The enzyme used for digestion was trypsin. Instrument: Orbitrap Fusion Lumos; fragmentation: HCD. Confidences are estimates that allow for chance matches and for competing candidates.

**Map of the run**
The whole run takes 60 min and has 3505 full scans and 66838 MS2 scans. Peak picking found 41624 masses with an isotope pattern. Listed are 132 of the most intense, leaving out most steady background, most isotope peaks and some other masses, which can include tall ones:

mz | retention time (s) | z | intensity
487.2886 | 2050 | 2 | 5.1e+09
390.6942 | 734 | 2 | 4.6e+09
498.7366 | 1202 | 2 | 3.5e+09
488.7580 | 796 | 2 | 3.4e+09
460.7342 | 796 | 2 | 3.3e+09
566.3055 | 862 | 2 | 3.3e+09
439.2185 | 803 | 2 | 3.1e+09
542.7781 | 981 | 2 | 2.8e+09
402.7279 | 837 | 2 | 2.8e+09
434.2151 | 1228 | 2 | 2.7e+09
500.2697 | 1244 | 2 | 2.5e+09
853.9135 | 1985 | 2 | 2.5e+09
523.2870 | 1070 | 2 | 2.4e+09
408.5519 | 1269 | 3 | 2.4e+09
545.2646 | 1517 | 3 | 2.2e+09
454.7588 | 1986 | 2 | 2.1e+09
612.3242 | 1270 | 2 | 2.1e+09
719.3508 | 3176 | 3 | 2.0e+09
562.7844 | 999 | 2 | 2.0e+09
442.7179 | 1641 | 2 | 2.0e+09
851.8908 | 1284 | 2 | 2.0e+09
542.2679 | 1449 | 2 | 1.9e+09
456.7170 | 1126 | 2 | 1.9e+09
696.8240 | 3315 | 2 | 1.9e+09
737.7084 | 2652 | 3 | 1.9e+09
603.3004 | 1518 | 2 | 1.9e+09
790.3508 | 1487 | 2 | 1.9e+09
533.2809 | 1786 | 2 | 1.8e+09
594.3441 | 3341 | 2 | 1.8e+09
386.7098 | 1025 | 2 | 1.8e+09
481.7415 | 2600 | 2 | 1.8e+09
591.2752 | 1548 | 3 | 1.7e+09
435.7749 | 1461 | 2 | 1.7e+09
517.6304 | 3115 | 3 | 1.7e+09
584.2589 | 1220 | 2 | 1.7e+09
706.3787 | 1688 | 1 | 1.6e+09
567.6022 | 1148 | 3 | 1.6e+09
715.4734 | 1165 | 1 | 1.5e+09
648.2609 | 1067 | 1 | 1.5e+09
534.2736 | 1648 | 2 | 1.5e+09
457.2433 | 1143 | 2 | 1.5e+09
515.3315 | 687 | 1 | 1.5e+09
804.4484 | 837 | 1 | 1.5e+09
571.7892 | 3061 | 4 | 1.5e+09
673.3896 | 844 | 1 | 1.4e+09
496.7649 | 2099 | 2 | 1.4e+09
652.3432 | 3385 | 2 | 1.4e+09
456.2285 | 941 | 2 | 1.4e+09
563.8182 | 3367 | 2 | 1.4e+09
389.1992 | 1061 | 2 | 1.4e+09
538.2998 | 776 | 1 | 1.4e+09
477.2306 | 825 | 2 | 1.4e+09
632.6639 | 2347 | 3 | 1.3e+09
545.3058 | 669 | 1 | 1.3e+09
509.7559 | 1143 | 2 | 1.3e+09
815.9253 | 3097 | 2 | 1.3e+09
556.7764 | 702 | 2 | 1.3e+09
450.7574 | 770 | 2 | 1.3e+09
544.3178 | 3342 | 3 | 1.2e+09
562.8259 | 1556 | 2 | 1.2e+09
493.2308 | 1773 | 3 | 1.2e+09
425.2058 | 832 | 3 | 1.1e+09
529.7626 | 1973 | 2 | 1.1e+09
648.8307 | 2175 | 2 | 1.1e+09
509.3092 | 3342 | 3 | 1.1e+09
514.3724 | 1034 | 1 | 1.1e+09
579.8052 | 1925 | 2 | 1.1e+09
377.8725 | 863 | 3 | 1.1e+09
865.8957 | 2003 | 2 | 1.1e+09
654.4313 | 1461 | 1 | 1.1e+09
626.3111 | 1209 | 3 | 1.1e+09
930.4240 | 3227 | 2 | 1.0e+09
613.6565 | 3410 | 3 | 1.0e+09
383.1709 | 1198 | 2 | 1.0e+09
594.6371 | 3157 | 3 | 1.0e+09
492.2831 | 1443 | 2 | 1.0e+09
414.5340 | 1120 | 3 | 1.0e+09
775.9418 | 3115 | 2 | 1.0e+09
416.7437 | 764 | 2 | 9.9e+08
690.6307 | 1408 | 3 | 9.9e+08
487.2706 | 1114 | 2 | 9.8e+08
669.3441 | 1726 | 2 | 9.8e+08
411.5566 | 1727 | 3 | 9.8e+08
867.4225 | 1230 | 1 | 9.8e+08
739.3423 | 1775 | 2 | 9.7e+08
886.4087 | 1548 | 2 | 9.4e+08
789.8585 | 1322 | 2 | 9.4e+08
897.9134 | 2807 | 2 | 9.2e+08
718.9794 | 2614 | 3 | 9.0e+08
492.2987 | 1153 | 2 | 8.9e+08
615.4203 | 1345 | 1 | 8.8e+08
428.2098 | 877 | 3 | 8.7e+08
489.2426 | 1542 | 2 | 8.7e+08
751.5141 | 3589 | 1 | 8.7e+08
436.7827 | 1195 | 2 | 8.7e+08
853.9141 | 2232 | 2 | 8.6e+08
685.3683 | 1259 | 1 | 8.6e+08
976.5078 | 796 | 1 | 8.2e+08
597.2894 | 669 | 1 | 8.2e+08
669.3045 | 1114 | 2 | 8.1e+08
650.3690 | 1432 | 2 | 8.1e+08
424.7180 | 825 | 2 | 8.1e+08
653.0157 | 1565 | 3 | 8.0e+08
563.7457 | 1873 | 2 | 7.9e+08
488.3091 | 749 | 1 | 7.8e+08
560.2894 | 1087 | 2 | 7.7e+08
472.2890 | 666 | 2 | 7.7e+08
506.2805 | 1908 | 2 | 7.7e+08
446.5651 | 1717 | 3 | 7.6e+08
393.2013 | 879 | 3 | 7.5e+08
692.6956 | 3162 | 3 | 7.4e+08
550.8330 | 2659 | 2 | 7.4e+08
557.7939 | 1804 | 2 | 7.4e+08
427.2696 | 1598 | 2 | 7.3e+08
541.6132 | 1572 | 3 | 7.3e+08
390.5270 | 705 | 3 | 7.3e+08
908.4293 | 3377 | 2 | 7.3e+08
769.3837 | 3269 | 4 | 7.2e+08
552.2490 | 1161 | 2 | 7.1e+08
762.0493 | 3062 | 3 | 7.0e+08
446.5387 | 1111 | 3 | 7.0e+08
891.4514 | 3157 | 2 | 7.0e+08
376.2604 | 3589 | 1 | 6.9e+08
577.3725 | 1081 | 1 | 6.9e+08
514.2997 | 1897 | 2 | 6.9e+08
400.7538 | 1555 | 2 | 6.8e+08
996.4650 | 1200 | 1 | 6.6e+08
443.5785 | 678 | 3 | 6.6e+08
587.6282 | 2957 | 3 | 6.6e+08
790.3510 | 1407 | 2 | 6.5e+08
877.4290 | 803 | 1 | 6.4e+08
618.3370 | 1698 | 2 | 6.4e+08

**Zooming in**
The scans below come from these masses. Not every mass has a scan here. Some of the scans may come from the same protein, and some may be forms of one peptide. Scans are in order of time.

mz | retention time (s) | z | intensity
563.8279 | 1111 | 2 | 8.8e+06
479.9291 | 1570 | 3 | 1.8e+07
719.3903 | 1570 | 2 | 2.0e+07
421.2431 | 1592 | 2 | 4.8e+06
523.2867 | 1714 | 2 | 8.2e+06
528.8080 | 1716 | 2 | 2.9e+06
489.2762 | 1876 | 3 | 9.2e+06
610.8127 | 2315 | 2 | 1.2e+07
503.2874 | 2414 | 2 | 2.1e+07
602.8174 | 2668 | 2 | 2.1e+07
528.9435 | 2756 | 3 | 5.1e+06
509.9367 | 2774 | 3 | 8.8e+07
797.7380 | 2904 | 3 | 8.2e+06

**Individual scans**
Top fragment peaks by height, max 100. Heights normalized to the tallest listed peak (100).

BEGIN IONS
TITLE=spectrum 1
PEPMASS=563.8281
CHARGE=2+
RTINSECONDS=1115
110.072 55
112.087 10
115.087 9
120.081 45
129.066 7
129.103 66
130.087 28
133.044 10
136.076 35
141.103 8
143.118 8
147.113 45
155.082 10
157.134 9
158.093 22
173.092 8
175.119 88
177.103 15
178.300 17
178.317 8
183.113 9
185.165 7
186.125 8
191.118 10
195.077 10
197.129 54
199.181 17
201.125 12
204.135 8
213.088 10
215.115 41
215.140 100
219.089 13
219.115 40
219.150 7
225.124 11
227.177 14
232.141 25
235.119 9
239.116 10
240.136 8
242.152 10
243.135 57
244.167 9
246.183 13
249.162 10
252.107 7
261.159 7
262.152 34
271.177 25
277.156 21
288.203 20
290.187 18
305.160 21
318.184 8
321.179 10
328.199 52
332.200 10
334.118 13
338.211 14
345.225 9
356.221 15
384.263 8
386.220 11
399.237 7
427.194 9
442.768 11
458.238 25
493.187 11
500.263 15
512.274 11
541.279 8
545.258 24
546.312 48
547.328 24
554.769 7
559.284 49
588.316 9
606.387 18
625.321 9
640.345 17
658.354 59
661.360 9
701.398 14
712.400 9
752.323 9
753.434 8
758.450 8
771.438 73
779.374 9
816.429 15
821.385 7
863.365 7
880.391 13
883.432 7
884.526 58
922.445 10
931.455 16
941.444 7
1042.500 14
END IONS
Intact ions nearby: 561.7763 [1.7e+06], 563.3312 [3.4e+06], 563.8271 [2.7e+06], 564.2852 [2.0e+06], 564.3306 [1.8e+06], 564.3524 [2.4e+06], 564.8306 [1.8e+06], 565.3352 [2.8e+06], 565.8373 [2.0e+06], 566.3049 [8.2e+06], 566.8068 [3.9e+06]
Proposed sequence: EIILVTHSSK
Conf.: secure
Peak assignments: 110.072 is Imm-H | 129.103 is y1-H2O | 130.087 is y1-NH3 | 147.113 is y1 | 215.140 is a2 | 225.124 is b2-H2O | 243.135 is b2 | 321.179 is y3 | 338.211 is b3-H2O | 356.221 is b3 | 386.220 is y7++ | 442.768 is y8++ | 458.238 is y4 | 541.279 is y5-H2O | 559.284 is y5 | 640.345 is y6-H2O | 658.354 is y6 | 753.434 is y7-H2O | 771.438 is y7 | 884.526 is y8

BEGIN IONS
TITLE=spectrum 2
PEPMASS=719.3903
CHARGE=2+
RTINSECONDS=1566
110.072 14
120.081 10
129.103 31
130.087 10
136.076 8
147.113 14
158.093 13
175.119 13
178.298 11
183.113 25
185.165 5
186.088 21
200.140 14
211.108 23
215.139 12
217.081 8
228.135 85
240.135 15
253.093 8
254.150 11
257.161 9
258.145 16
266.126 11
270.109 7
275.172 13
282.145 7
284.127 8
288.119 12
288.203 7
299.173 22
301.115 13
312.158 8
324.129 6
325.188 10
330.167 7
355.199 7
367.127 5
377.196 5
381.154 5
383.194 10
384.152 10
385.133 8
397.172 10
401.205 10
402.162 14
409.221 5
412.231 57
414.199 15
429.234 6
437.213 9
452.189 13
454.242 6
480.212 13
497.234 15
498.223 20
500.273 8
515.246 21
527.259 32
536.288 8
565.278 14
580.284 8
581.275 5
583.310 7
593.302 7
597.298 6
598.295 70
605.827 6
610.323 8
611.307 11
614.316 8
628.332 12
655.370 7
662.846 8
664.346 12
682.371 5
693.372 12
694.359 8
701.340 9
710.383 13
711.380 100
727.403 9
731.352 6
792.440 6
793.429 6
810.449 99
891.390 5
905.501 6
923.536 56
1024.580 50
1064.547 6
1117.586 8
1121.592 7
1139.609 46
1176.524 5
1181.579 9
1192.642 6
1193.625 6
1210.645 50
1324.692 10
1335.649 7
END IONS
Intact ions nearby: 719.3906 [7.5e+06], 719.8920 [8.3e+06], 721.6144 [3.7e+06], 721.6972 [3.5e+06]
Proposed sequence: LNADTLVIADHQK
Conf.: secure
Peak assignments: 110.072 is Imm-H | 129.103 is y1-H2O | 130.087 is y1-NH3 | 147.113 is y1 | 158.093 is internal NA-CO | 186.088 is internal NA | 200.140 is a2 | 211.108 is b2-NH3 | 215.139 is internal TL | 217.081 is internal DT | 228.135 is b2 | 253.093 is internal DH | 257.161 is y2-H2O | 258.145 is y2-NH3 | 266.126 is internal HQ | 270.109 is internal ADT-H2O | 275.172 is y2 | 282.145 is b3-NH3 | 288.119 is internal ADT | 299.173 is b3 | 301.115 is internal NAD | 312.158 is internal DTL-H2O | 324.129 is internal ADH | 330.167 is internal DTL | 381.154 is internal DHQ | 397.172 is b4-NH3 | 401.205 is internal ADTL | 402.162 is internal NADT | 412.231 is y3 | 414.199 is b4 | 429.234 is internal DTLV | 437.213 is internal IADH | 452.189 is internal ADHQ | 497.234 is b5-H2O | 498.223 is b5-NH3 | 515.246 is b5 | 527.259 is y4 | 580.284 is y5-H2O | 581.275 is y5-NH3 | 598.295 is y5 | 605.827 is y11++ | 610.323 is b6-H2O | 611.307 is b6-NH3 | 628.332 is b6 | 662.846 is y12++ | 693.372 is y6-H2O | 694.359 is y6-NH3 | 710.383 is precursor-H2O++ | 711.380 is y6 | 727.403 is b7 | 792.440 is y7-H2O | 793.429 is y7-NH3 | 810.449 is y7 | 923.536 is y8 | 1024.580 is y9 | 1121.592 is y10-H2O | 1139.609 is y10 | 1192.642 is y11-H2O | 1193.625 is y11-NH3 | 1210.645 is y11 | 1324.692 is y12

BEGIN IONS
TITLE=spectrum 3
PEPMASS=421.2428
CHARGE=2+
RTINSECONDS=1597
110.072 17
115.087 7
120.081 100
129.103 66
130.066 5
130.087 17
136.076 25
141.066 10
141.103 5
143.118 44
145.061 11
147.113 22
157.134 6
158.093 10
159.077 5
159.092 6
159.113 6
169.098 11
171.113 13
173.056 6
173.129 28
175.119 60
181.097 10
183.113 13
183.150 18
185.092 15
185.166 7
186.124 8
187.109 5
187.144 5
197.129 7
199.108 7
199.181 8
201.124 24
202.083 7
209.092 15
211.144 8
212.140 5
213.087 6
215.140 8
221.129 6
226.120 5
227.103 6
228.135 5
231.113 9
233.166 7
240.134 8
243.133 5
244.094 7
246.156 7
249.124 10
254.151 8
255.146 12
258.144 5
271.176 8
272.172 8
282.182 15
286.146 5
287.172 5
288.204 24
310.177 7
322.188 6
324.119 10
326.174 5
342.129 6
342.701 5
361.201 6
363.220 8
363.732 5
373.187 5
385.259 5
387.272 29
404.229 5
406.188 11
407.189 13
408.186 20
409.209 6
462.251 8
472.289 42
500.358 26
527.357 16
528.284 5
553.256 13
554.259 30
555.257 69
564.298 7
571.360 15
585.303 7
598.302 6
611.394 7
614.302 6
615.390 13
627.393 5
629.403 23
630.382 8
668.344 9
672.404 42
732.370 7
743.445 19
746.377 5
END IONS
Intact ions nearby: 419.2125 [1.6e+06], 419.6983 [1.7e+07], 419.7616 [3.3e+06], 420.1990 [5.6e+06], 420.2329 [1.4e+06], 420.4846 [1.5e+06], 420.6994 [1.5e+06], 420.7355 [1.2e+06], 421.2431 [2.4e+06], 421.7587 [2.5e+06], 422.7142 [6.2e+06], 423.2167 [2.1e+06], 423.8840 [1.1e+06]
Proposed sequence: DPEIVLR
Conf.: secure
Peak assignments: 158.093 is y1-NH3 | 175.119 is y1 | 185.092 is a2 | 213.087 is b2 | 271.176 is y2-NH3 | 288.204 is y2 | 324.119 is b3-H2O | 342.129 is b3 | 363.732 is y6++ | 387.272 is y3 | 500.358 is y4 | 611.394 is y5-H2O | 629.403 is y5

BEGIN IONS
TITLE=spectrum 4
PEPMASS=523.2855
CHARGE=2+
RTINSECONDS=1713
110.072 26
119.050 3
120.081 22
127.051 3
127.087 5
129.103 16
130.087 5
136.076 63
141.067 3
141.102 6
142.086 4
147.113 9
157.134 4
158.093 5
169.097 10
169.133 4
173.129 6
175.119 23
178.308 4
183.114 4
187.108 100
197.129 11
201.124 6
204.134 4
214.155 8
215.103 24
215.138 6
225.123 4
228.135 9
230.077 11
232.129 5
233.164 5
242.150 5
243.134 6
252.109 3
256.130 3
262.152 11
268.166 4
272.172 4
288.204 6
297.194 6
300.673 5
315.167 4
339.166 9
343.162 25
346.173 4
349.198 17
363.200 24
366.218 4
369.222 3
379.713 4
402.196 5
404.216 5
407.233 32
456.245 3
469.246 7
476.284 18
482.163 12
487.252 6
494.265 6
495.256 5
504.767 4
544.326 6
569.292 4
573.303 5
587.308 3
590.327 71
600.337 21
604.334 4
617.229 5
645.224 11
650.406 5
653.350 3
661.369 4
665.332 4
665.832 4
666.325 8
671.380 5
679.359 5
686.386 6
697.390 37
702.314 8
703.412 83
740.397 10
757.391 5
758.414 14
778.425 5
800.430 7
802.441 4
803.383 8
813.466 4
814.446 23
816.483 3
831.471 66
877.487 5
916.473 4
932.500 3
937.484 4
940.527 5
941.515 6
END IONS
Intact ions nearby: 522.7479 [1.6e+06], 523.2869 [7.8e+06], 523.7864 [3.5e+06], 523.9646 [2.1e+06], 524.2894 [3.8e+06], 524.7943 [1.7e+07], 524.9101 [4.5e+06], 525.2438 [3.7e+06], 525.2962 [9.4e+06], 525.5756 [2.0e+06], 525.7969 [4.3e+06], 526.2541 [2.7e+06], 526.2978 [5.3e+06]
Proposed sequence: DVQLNLTSR
Conf.: secure
Peak assignments: 158.093 is y1-NH3 | 175.119 is y1 | 187.108 is a2 | 197.129 is internal LT-H2O | 214.155 is internal QL-CO | 215.103 is b2 | 215.138 is internal LT | 228.135 is internal VQ | 242.150 is internal QL | 262.152 is y2 | 315.167 is a3 | 343.162 is b3 | 346.173 is y3-NH3 | 363.200 is y3 | 407.233 is y7-H2O++ | 456.245 is b4 | 476.284 is y4 | 573.303 is y5-NH3 | 590.327 is y5 | 686.386 is y6-NH3 | 703.412 is y6 | 813.466 is y7-H2O | 814.446 is y7-NH3 | 831.471 is y7
Further peaks fit a co-eluting peptide: KADTALASIPPVAEGK, 3+, precursor 523.30. Ions: 147.113 is y1 | 204.134 is y2 | 404.216 is y4 | 487.252 is b5 | 600.337 is b6 | 697.390 is y7

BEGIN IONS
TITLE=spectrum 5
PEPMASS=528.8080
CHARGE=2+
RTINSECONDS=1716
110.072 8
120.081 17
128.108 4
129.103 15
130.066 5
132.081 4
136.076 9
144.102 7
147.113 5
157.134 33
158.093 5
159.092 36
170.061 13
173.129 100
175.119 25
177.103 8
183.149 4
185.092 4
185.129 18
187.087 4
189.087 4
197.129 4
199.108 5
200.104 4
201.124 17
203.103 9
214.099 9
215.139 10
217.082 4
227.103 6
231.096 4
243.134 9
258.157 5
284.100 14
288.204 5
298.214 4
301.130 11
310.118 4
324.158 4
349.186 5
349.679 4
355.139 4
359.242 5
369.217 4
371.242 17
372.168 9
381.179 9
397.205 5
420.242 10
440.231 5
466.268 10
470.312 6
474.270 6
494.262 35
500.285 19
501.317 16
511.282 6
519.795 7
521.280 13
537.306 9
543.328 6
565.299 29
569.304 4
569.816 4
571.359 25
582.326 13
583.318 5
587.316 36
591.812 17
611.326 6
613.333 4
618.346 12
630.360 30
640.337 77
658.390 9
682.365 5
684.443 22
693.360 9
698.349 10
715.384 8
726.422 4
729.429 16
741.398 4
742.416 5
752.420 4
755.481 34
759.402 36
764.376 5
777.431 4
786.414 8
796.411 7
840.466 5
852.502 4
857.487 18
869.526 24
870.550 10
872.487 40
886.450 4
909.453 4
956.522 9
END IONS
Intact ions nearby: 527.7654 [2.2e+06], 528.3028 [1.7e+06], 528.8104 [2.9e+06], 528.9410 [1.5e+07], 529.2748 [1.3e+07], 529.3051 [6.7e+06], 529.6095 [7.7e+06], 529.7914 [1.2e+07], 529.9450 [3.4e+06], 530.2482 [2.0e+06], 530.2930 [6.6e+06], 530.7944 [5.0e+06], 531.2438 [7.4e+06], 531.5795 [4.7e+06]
Proposed sequence: not identified

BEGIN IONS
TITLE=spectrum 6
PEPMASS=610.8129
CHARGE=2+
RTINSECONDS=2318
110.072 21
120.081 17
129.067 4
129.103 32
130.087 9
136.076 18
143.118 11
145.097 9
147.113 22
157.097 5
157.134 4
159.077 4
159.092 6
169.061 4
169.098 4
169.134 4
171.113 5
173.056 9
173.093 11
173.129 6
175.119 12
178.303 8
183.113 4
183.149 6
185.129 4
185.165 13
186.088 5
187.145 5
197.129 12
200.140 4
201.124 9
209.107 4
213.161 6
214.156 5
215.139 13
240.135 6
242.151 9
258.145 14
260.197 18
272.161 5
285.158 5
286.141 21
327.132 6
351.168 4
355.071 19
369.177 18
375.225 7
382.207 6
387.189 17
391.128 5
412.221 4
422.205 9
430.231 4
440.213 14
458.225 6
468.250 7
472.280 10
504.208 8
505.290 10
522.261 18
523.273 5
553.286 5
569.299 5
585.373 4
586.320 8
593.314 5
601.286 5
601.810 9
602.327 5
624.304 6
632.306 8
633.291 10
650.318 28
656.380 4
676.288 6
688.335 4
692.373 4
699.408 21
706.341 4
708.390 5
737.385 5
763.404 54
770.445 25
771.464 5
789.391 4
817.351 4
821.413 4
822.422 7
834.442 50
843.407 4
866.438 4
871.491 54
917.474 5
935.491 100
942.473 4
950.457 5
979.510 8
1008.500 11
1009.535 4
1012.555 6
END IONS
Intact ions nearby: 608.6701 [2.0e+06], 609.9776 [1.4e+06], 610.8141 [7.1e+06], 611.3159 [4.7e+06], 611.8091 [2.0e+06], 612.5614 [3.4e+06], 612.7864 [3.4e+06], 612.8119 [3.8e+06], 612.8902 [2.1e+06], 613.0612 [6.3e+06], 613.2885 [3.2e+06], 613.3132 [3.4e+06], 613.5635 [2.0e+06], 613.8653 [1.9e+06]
Proposed sequence: DGITALQM[Oxidation]DIK
Conf.: secure
Peak assignments: 129.103 is y1-H2O | 130.087 is y1-NH3 | 143.118 is internal GI-CO | 145.097 is internal TA-CO | 147.113 is y1 | 157.134 is internal AL-CO | 171.113 is internal GI | 173.056 is b2 | 173.093 is internal TA | 185.129 is internal AL | 187.145 is internal IT-CO | 197.129 is internal IT-H2O | 214.156 is internal LQ-CO | 215.139 is internal IT | 242.151 is internal LQ | 258.145 is a3 | 260.197 is y2 | 272.161 is internal GIT | 286.141 is b3 | 369.177 is b4-H2O | 375.225 is y3 | 382.207 is y6++ | 387.189 is b4 | 391.128 is internal QM[Oxidation]D | 430.231 is a5 | 440.213 is b5-H2O | 458.225 is b5 | 468.250 is y8++ | 522.261 is y4 | 586.320 is y5-CH4SO | 601.810 is precursor-H2O++ | 632.306 is y5-H2O | 633.291 is y5-NH3 | 650.318 is y5 | 699.408 is y6-CH4SO | 763.404 is y6 | 770.445 is y7-CH4SO | 834.442 is y7 | 871.491 is y8-CH4SO | 917.474 is y8-H2O | 935.491 is y8

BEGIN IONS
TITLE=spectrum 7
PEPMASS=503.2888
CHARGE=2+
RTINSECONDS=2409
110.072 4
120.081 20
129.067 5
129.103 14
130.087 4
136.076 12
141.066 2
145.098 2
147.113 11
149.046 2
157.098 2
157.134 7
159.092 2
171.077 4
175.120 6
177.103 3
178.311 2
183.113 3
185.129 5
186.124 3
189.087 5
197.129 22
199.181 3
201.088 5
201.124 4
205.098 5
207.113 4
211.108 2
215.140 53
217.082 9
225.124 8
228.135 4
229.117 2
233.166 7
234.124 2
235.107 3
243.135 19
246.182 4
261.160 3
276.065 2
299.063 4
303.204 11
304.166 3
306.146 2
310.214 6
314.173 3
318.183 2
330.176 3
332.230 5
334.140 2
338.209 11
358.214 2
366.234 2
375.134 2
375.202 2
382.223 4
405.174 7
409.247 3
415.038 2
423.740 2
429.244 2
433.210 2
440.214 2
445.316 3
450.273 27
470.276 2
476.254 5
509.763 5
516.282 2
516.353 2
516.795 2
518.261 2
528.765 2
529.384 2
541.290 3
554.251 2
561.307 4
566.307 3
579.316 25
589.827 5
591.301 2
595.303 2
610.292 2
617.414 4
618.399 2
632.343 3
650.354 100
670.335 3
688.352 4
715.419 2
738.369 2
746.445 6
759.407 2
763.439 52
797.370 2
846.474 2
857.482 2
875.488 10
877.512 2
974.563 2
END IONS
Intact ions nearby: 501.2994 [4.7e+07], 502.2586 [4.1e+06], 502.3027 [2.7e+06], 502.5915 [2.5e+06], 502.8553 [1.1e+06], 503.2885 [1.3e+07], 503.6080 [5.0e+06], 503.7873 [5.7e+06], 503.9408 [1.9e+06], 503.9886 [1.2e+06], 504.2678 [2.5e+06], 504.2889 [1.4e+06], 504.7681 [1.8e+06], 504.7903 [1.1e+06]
Proposed sequence: ELIAEFGVK
Conf.: probable
Peak assignments: 120.081 is Imm-F | 129.103 is y1-H2O | 130.087 is y1-NH3 | 147.113 is y1 | 157.098 is internal GV | 157.134 is internal IA-CO | 177.103 is internal FG-CO | 185.129 is internal IA | 201.088 is internal AE | 205.098 is internal FG | 215.140 is a2 | 225.124 is b2-H2O | 243.135 is b2 | 246.182 is y2 | 303.204 is y3 | 304.166 is internal FGV | 314.173 is internal IAE | 334.140 is internal EFG | 338.209 is b3-H2O | 382.223 is y7++ | 409.247 is b4-H2O | 433.210 is internal EFGV | 450.273 is y4 | 561.307 is y5-H2O | 579.316 is y5 | 632.343 is y6-H2O | 650.354 is y6 | 763.439 is y7

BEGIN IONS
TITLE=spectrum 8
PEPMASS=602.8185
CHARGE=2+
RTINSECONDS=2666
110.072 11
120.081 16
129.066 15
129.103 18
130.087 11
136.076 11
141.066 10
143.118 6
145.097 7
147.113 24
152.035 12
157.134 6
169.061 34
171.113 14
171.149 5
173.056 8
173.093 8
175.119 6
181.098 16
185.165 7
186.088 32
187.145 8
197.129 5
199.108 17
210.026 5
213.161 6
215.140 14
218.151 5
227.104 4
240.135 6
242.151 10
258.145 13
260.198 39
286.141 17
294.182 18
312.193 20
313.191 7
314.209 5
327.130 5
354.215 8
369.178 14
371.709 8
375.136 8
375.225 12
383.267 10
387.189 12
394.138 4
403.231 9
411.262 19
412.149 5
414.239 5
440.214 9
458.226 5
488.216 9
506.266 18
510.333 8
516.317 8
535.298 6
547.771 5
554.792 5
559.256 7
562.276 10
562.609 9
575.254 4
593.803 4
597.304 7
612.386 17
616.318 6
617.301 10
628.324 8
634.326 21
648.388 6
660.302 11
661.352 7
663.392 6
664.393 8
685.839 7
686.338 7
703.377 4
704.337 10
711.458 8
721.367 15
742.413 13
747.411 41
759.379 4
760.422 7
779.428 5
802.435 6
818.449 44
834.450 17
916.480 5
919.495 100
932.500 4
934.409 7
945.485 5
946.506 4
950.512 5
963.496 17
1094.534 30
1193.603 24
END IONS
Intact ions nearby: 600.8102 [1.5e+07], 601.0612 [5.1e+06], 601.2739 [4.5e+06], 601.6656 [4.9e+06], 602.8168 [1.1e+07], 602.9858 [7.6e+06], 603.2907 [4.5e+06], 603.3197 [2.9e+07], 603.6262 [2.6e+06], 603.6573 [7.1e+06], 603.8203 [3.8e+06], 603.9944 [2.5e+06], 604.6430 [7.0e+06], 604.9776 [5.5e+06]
Against scan 6, this peptide measures about 15.99 Da lighter. Shared peaks include scan 6's b2, b3, b4, b5, y1, y2 and y3. Shifted by that mass: scan 6's y4 to 506.266, y5 to 634.326, y6 to 747.411, y7 to 818.449, y8 to 919.495.
Proposed sequence: DGITALQMDIK
Conf.: secure
Peak assignments: 129.103 is y1-H2O | 130.087 is y1-NH3 | 147.113 is y1 | 173.056 is b2 | 258.145 is a3 | 260.198 is y2 | 286.141 is b3 | 369.178 is b4-H2O | 375.136 is internal QMD | 375.225 is y3 | 387.189 is b4 | 440.214 is b5-H2O | 458.226 is b5 | 488.216 is internal LQMD | 506.266 is y4 | 616.318 is y5-H2O | 617.301 is y5-NH3 | 634.326 is y5 | 747.411 is y6 | 818.449 is y7 | 919.495 is y8
Further peaks fit a co-eluting peptide: VSGGLHGVGVSVVNALSEK, 3+, precursor 603.67. Ions: 414.239 is b5 | 661.352 is y6 | 760.422 is y7 | 950.512 is b11

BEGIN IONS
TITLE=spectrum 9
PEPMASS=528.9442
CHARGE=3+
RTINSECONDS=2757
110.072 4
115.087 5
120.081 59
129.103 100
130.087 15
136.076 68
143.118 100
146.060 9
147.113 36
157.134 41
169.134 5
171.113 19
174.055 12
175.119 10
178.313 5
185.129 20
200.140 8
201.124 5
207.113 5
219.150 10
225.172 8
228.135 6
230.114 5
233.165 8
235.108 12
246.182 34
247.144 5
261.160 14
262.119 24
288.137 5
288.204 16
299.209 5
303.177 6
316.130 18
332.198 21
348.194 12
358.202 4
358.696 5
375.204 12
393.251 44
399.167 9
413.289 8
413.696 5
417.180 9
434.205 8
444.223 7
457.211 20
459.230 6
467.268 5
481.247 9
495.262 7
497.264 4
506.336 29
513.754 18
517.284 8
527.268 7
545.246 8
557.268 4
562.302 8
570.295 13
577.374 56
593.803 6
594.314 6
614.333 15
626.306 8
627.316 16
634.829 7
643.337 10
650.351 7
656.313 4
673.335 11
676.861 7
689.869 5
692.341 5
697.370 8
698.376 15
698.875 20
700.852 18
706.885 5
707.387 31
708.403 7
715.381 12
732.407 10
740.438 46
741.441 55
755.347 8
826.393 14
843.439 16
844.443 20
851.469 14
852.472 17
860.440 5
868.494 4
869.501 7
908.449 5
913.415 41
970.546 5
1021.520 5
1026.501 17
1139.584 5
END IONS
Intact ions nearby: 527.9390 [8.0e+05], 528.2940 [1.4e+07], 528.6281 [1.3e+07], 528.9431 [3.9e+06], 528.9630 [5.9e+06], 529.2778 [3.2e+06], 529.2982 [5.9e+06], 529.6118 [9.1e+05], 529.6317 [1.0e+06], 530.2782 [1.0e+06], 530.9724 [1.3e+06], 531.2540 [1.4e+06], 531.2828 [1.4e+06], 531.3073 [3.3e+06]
Proposed sequence: ALFNLLSAEEH[Carbamidomethyl]QR
Conf.: favoured
Runners-up: ALFNLLSAEE[Carbamidomethyl]HQR (outside chance)
Positional isomers that this scan does not fully resolve.
Peak assignments for the leading candidate: 110.072 is Imm-H | 120.081 is Imm-F | 157.134 is a2 | 175.119 is y1 | 185.129 is b2 | 303.177 is y2 | 332.198 is b3 | 375.204 is internal LFN | 413.696 is y6++ | 457.211 is y7++ | 497.264 is y3 | 513.754 is y8++ | 570.295 is y9++ | 626.306 is y4 | 627.316 is y10++ | 692.341 is y11-NH3++ | 700.852 is y11++ | 755.347 is y5 | 913.415 is y7 | 1026.501 is y8 | 1139.584 is y9

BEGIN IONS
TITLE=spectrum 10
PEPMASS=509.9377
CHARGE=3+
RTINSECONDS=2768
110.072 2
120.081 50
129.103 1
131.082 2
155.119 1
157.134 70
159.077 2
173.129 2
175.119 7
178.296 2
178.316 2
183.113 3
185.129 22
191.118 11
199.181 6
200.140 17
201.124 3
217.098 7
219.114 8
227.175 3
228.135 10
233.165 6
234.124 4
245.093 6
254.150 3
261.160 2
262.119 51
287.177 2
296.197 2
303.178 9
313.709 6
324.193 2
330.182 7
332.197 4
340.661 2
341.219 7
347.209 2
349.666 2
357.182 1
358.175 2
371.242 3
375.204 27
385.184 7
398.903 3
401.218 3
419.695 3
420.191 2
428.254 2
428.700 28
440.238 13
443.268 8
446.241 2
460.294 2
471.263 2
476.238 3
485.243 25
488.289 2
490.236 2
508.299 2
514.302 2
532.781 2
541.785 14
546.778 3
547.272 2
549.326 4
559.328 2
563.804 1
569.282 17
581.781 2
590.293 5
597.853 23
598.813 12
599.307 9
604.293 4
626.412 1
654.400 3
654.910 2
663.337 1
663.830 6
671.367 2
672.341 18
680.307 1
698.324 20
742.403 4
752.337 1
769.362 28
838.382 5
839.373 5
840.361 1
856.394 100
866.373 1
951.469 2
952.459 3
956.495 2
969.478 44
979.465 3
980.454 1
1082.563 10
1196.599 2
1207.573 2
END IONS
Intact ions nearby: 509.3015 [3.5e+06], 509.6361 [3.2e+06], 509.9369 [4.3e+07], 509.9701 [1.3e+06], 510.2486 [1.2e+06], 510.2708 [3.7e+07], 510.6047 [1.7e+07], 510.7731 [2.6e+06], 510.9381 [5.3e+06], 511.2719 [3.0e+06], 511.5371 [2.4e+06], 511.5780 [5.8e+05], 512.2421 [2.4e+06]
Proposed sequence: ALFNLLSAEEHQR
Conf.: secure
Peak assignments: 110.072 is Imm-H | 120.081 is Imm-F | 131.082 is internal SA-CO | 157.134 is a2 | 159.077 is internal SA | 173.129 is internal LS-CO | 175.119 is y1 | 183.113 is internal LS-H2O | 185.129 is b2 | 199.181 is internal LL-CO | 200.140 is internal NL-CO | 201.124 is internal LS | 227.175 is internal LL | 228.135 is internal NL | 233.165 is internal LF-CO | 234.124 is internal FN-CO | 261.160 is internal LF | 262.119 is internal FN | 303.178 is y2 | 332.197 is b3 | 340.661 is y5-H2O++ | 341.219 is internal NLL | 349.666 is y5++ | 375.204 is internal LFN | 385.184 is y6++ | 419.695 is y7-H2O++ | 420.191 is y7-NH3++ | 428.254 is internal NLLS | 428.700 is y7++ | 440.238 is y3 | 446.241 is b4 | 476.238 is y8-H2O++ | 485.243 is y8++ | 488.289 is internal LFNL | 532.781 is y9-H2O++ | 541.785 is y9++ | 559.328 is b5 | 569.282 is y4 | 590.293 is y10-NH3++ | 598.813 is y10++ | 654.400 is b6-H2O | 663.337 is y11-H2O++ | 663.830 is y11-NH3++ | 672.341 is y11++ | 680.307 is y5-H2O | 698.324 is y5 | 752.337 is y6-NH3 | 769.362 is y6 | 838.382 is y7-H2O | 839.373 is y7-NH3 | 856.394 is y7 | 951.469 is y8-H2O | 952.459 is y8-NH3 | 969.478 is y8 | 1082.563 is y9 | 1196.599 is y10

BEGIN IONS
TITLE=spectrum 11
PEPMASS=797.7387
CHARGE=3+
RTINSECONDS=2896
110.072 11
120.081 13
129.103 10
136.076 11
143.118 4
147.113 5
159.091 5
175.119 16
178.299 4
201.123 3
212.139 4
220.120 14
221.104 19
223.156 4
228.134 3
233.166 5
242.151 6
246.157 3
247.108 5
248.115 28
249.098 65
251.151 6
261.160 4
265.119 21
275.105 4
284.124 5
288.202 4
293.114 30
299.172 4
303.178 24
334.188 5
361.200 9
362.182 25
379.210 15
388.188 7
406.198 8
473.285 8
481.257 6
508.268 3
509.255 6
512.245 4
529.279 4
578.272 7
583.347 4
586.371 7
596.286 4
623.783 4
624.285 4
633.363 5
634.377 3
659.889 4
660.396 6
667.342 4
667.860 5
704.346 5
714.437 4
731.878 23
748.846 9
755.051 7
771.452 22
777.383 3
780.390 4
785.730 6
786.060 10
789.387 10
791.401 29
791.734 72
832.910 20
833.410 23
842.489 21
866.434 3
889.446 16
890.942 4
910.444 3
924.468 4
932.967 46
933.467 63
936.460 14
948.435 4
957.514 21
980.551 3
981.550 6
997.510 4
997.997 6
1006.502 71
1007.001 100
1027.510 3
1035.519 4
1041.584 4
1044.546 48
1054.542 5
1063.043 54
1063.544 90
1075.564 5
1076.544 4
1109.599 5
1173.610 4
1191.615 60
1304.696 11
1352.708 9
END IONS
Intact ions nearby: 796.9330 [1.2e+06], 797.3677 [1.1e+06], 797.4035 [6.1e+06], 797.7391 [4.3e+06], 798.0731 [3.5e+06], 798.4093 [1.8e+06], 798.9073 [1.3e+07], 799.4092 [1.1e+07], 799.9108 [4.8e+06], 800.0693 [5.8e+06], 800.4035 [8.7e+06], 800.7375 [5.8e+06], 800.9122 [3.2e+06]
Proposed sequence: QHLFSISDEQLRPYFPEQR with an M+1 precursor
Conf.: secure
Peak assignments: 110.072 is Imm-H | 120.081 is Imm-F | 136.076 is Imm-Y | 175.119 is y1 | 201.123 is internal SI | 223.156 is internal HL-CO | 233.166 is internal LF-CO | 242.151 is internal QL | 248.115 is b2-H2O | 249.098 is b2-NH3 | 251.151 is internal HL | 261.160 is internal LF | 303.178 is y2 | 361.200 is b3-H2O | 362.182 is b3-NH3 | 379.210 is b3 | 508.268 is b4-H2O | 509.255 is b4-NH3 | 512.245 is y4-NH3 | 529.279 is y4 | 596.286 is b5-NH3 | 731.878 is y11++ | 780.390 is y12-H2O++ | 789.387 is y12++ | 791.401 is precursor-H2O+++ | 791.734 is precursor-NH3+++ | 832.910 is y13++ | 833.410 is y13++ isotope | 889.446 is y14++ | 910.444 is b8-H2O | 932.967 is y15++ | 933.467 is y15++ isotope | 936.460 is y7 | 1006.502 is y16++ | 1007.001 is y16++ isotope | 1035.519 is b17-H2O++ | 1063.043 is y17++ | 1063.544 is y17++ isotope

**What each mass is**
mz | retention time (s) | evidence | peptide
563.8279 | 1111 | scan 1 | EIILVTHSSK
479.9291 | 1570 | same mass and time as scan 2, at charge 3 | LNADTLVIADHQK
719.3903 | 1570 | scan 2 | LNADTLVIADHQK
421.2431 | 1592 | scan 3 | DPEIVLR
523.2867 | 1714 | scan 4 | DVQLNLTSR
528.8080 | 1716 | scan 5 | unknown
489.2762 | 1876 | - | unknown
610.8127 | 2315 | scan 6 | DGITALQM[Oxidation]DIK
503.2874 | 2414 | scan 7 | ELIAEFGVK
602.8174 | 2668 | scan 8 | DGITALQMDIK
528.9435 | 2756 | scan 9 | ALFNLLSAEEH[Carbamidomethyl]QR (uncertain)
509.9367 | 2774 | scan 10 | ALFNLLSAEEHQR
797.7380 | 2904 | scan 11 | QHLFSISDEQLRPYFPEQR with an M+1 precursor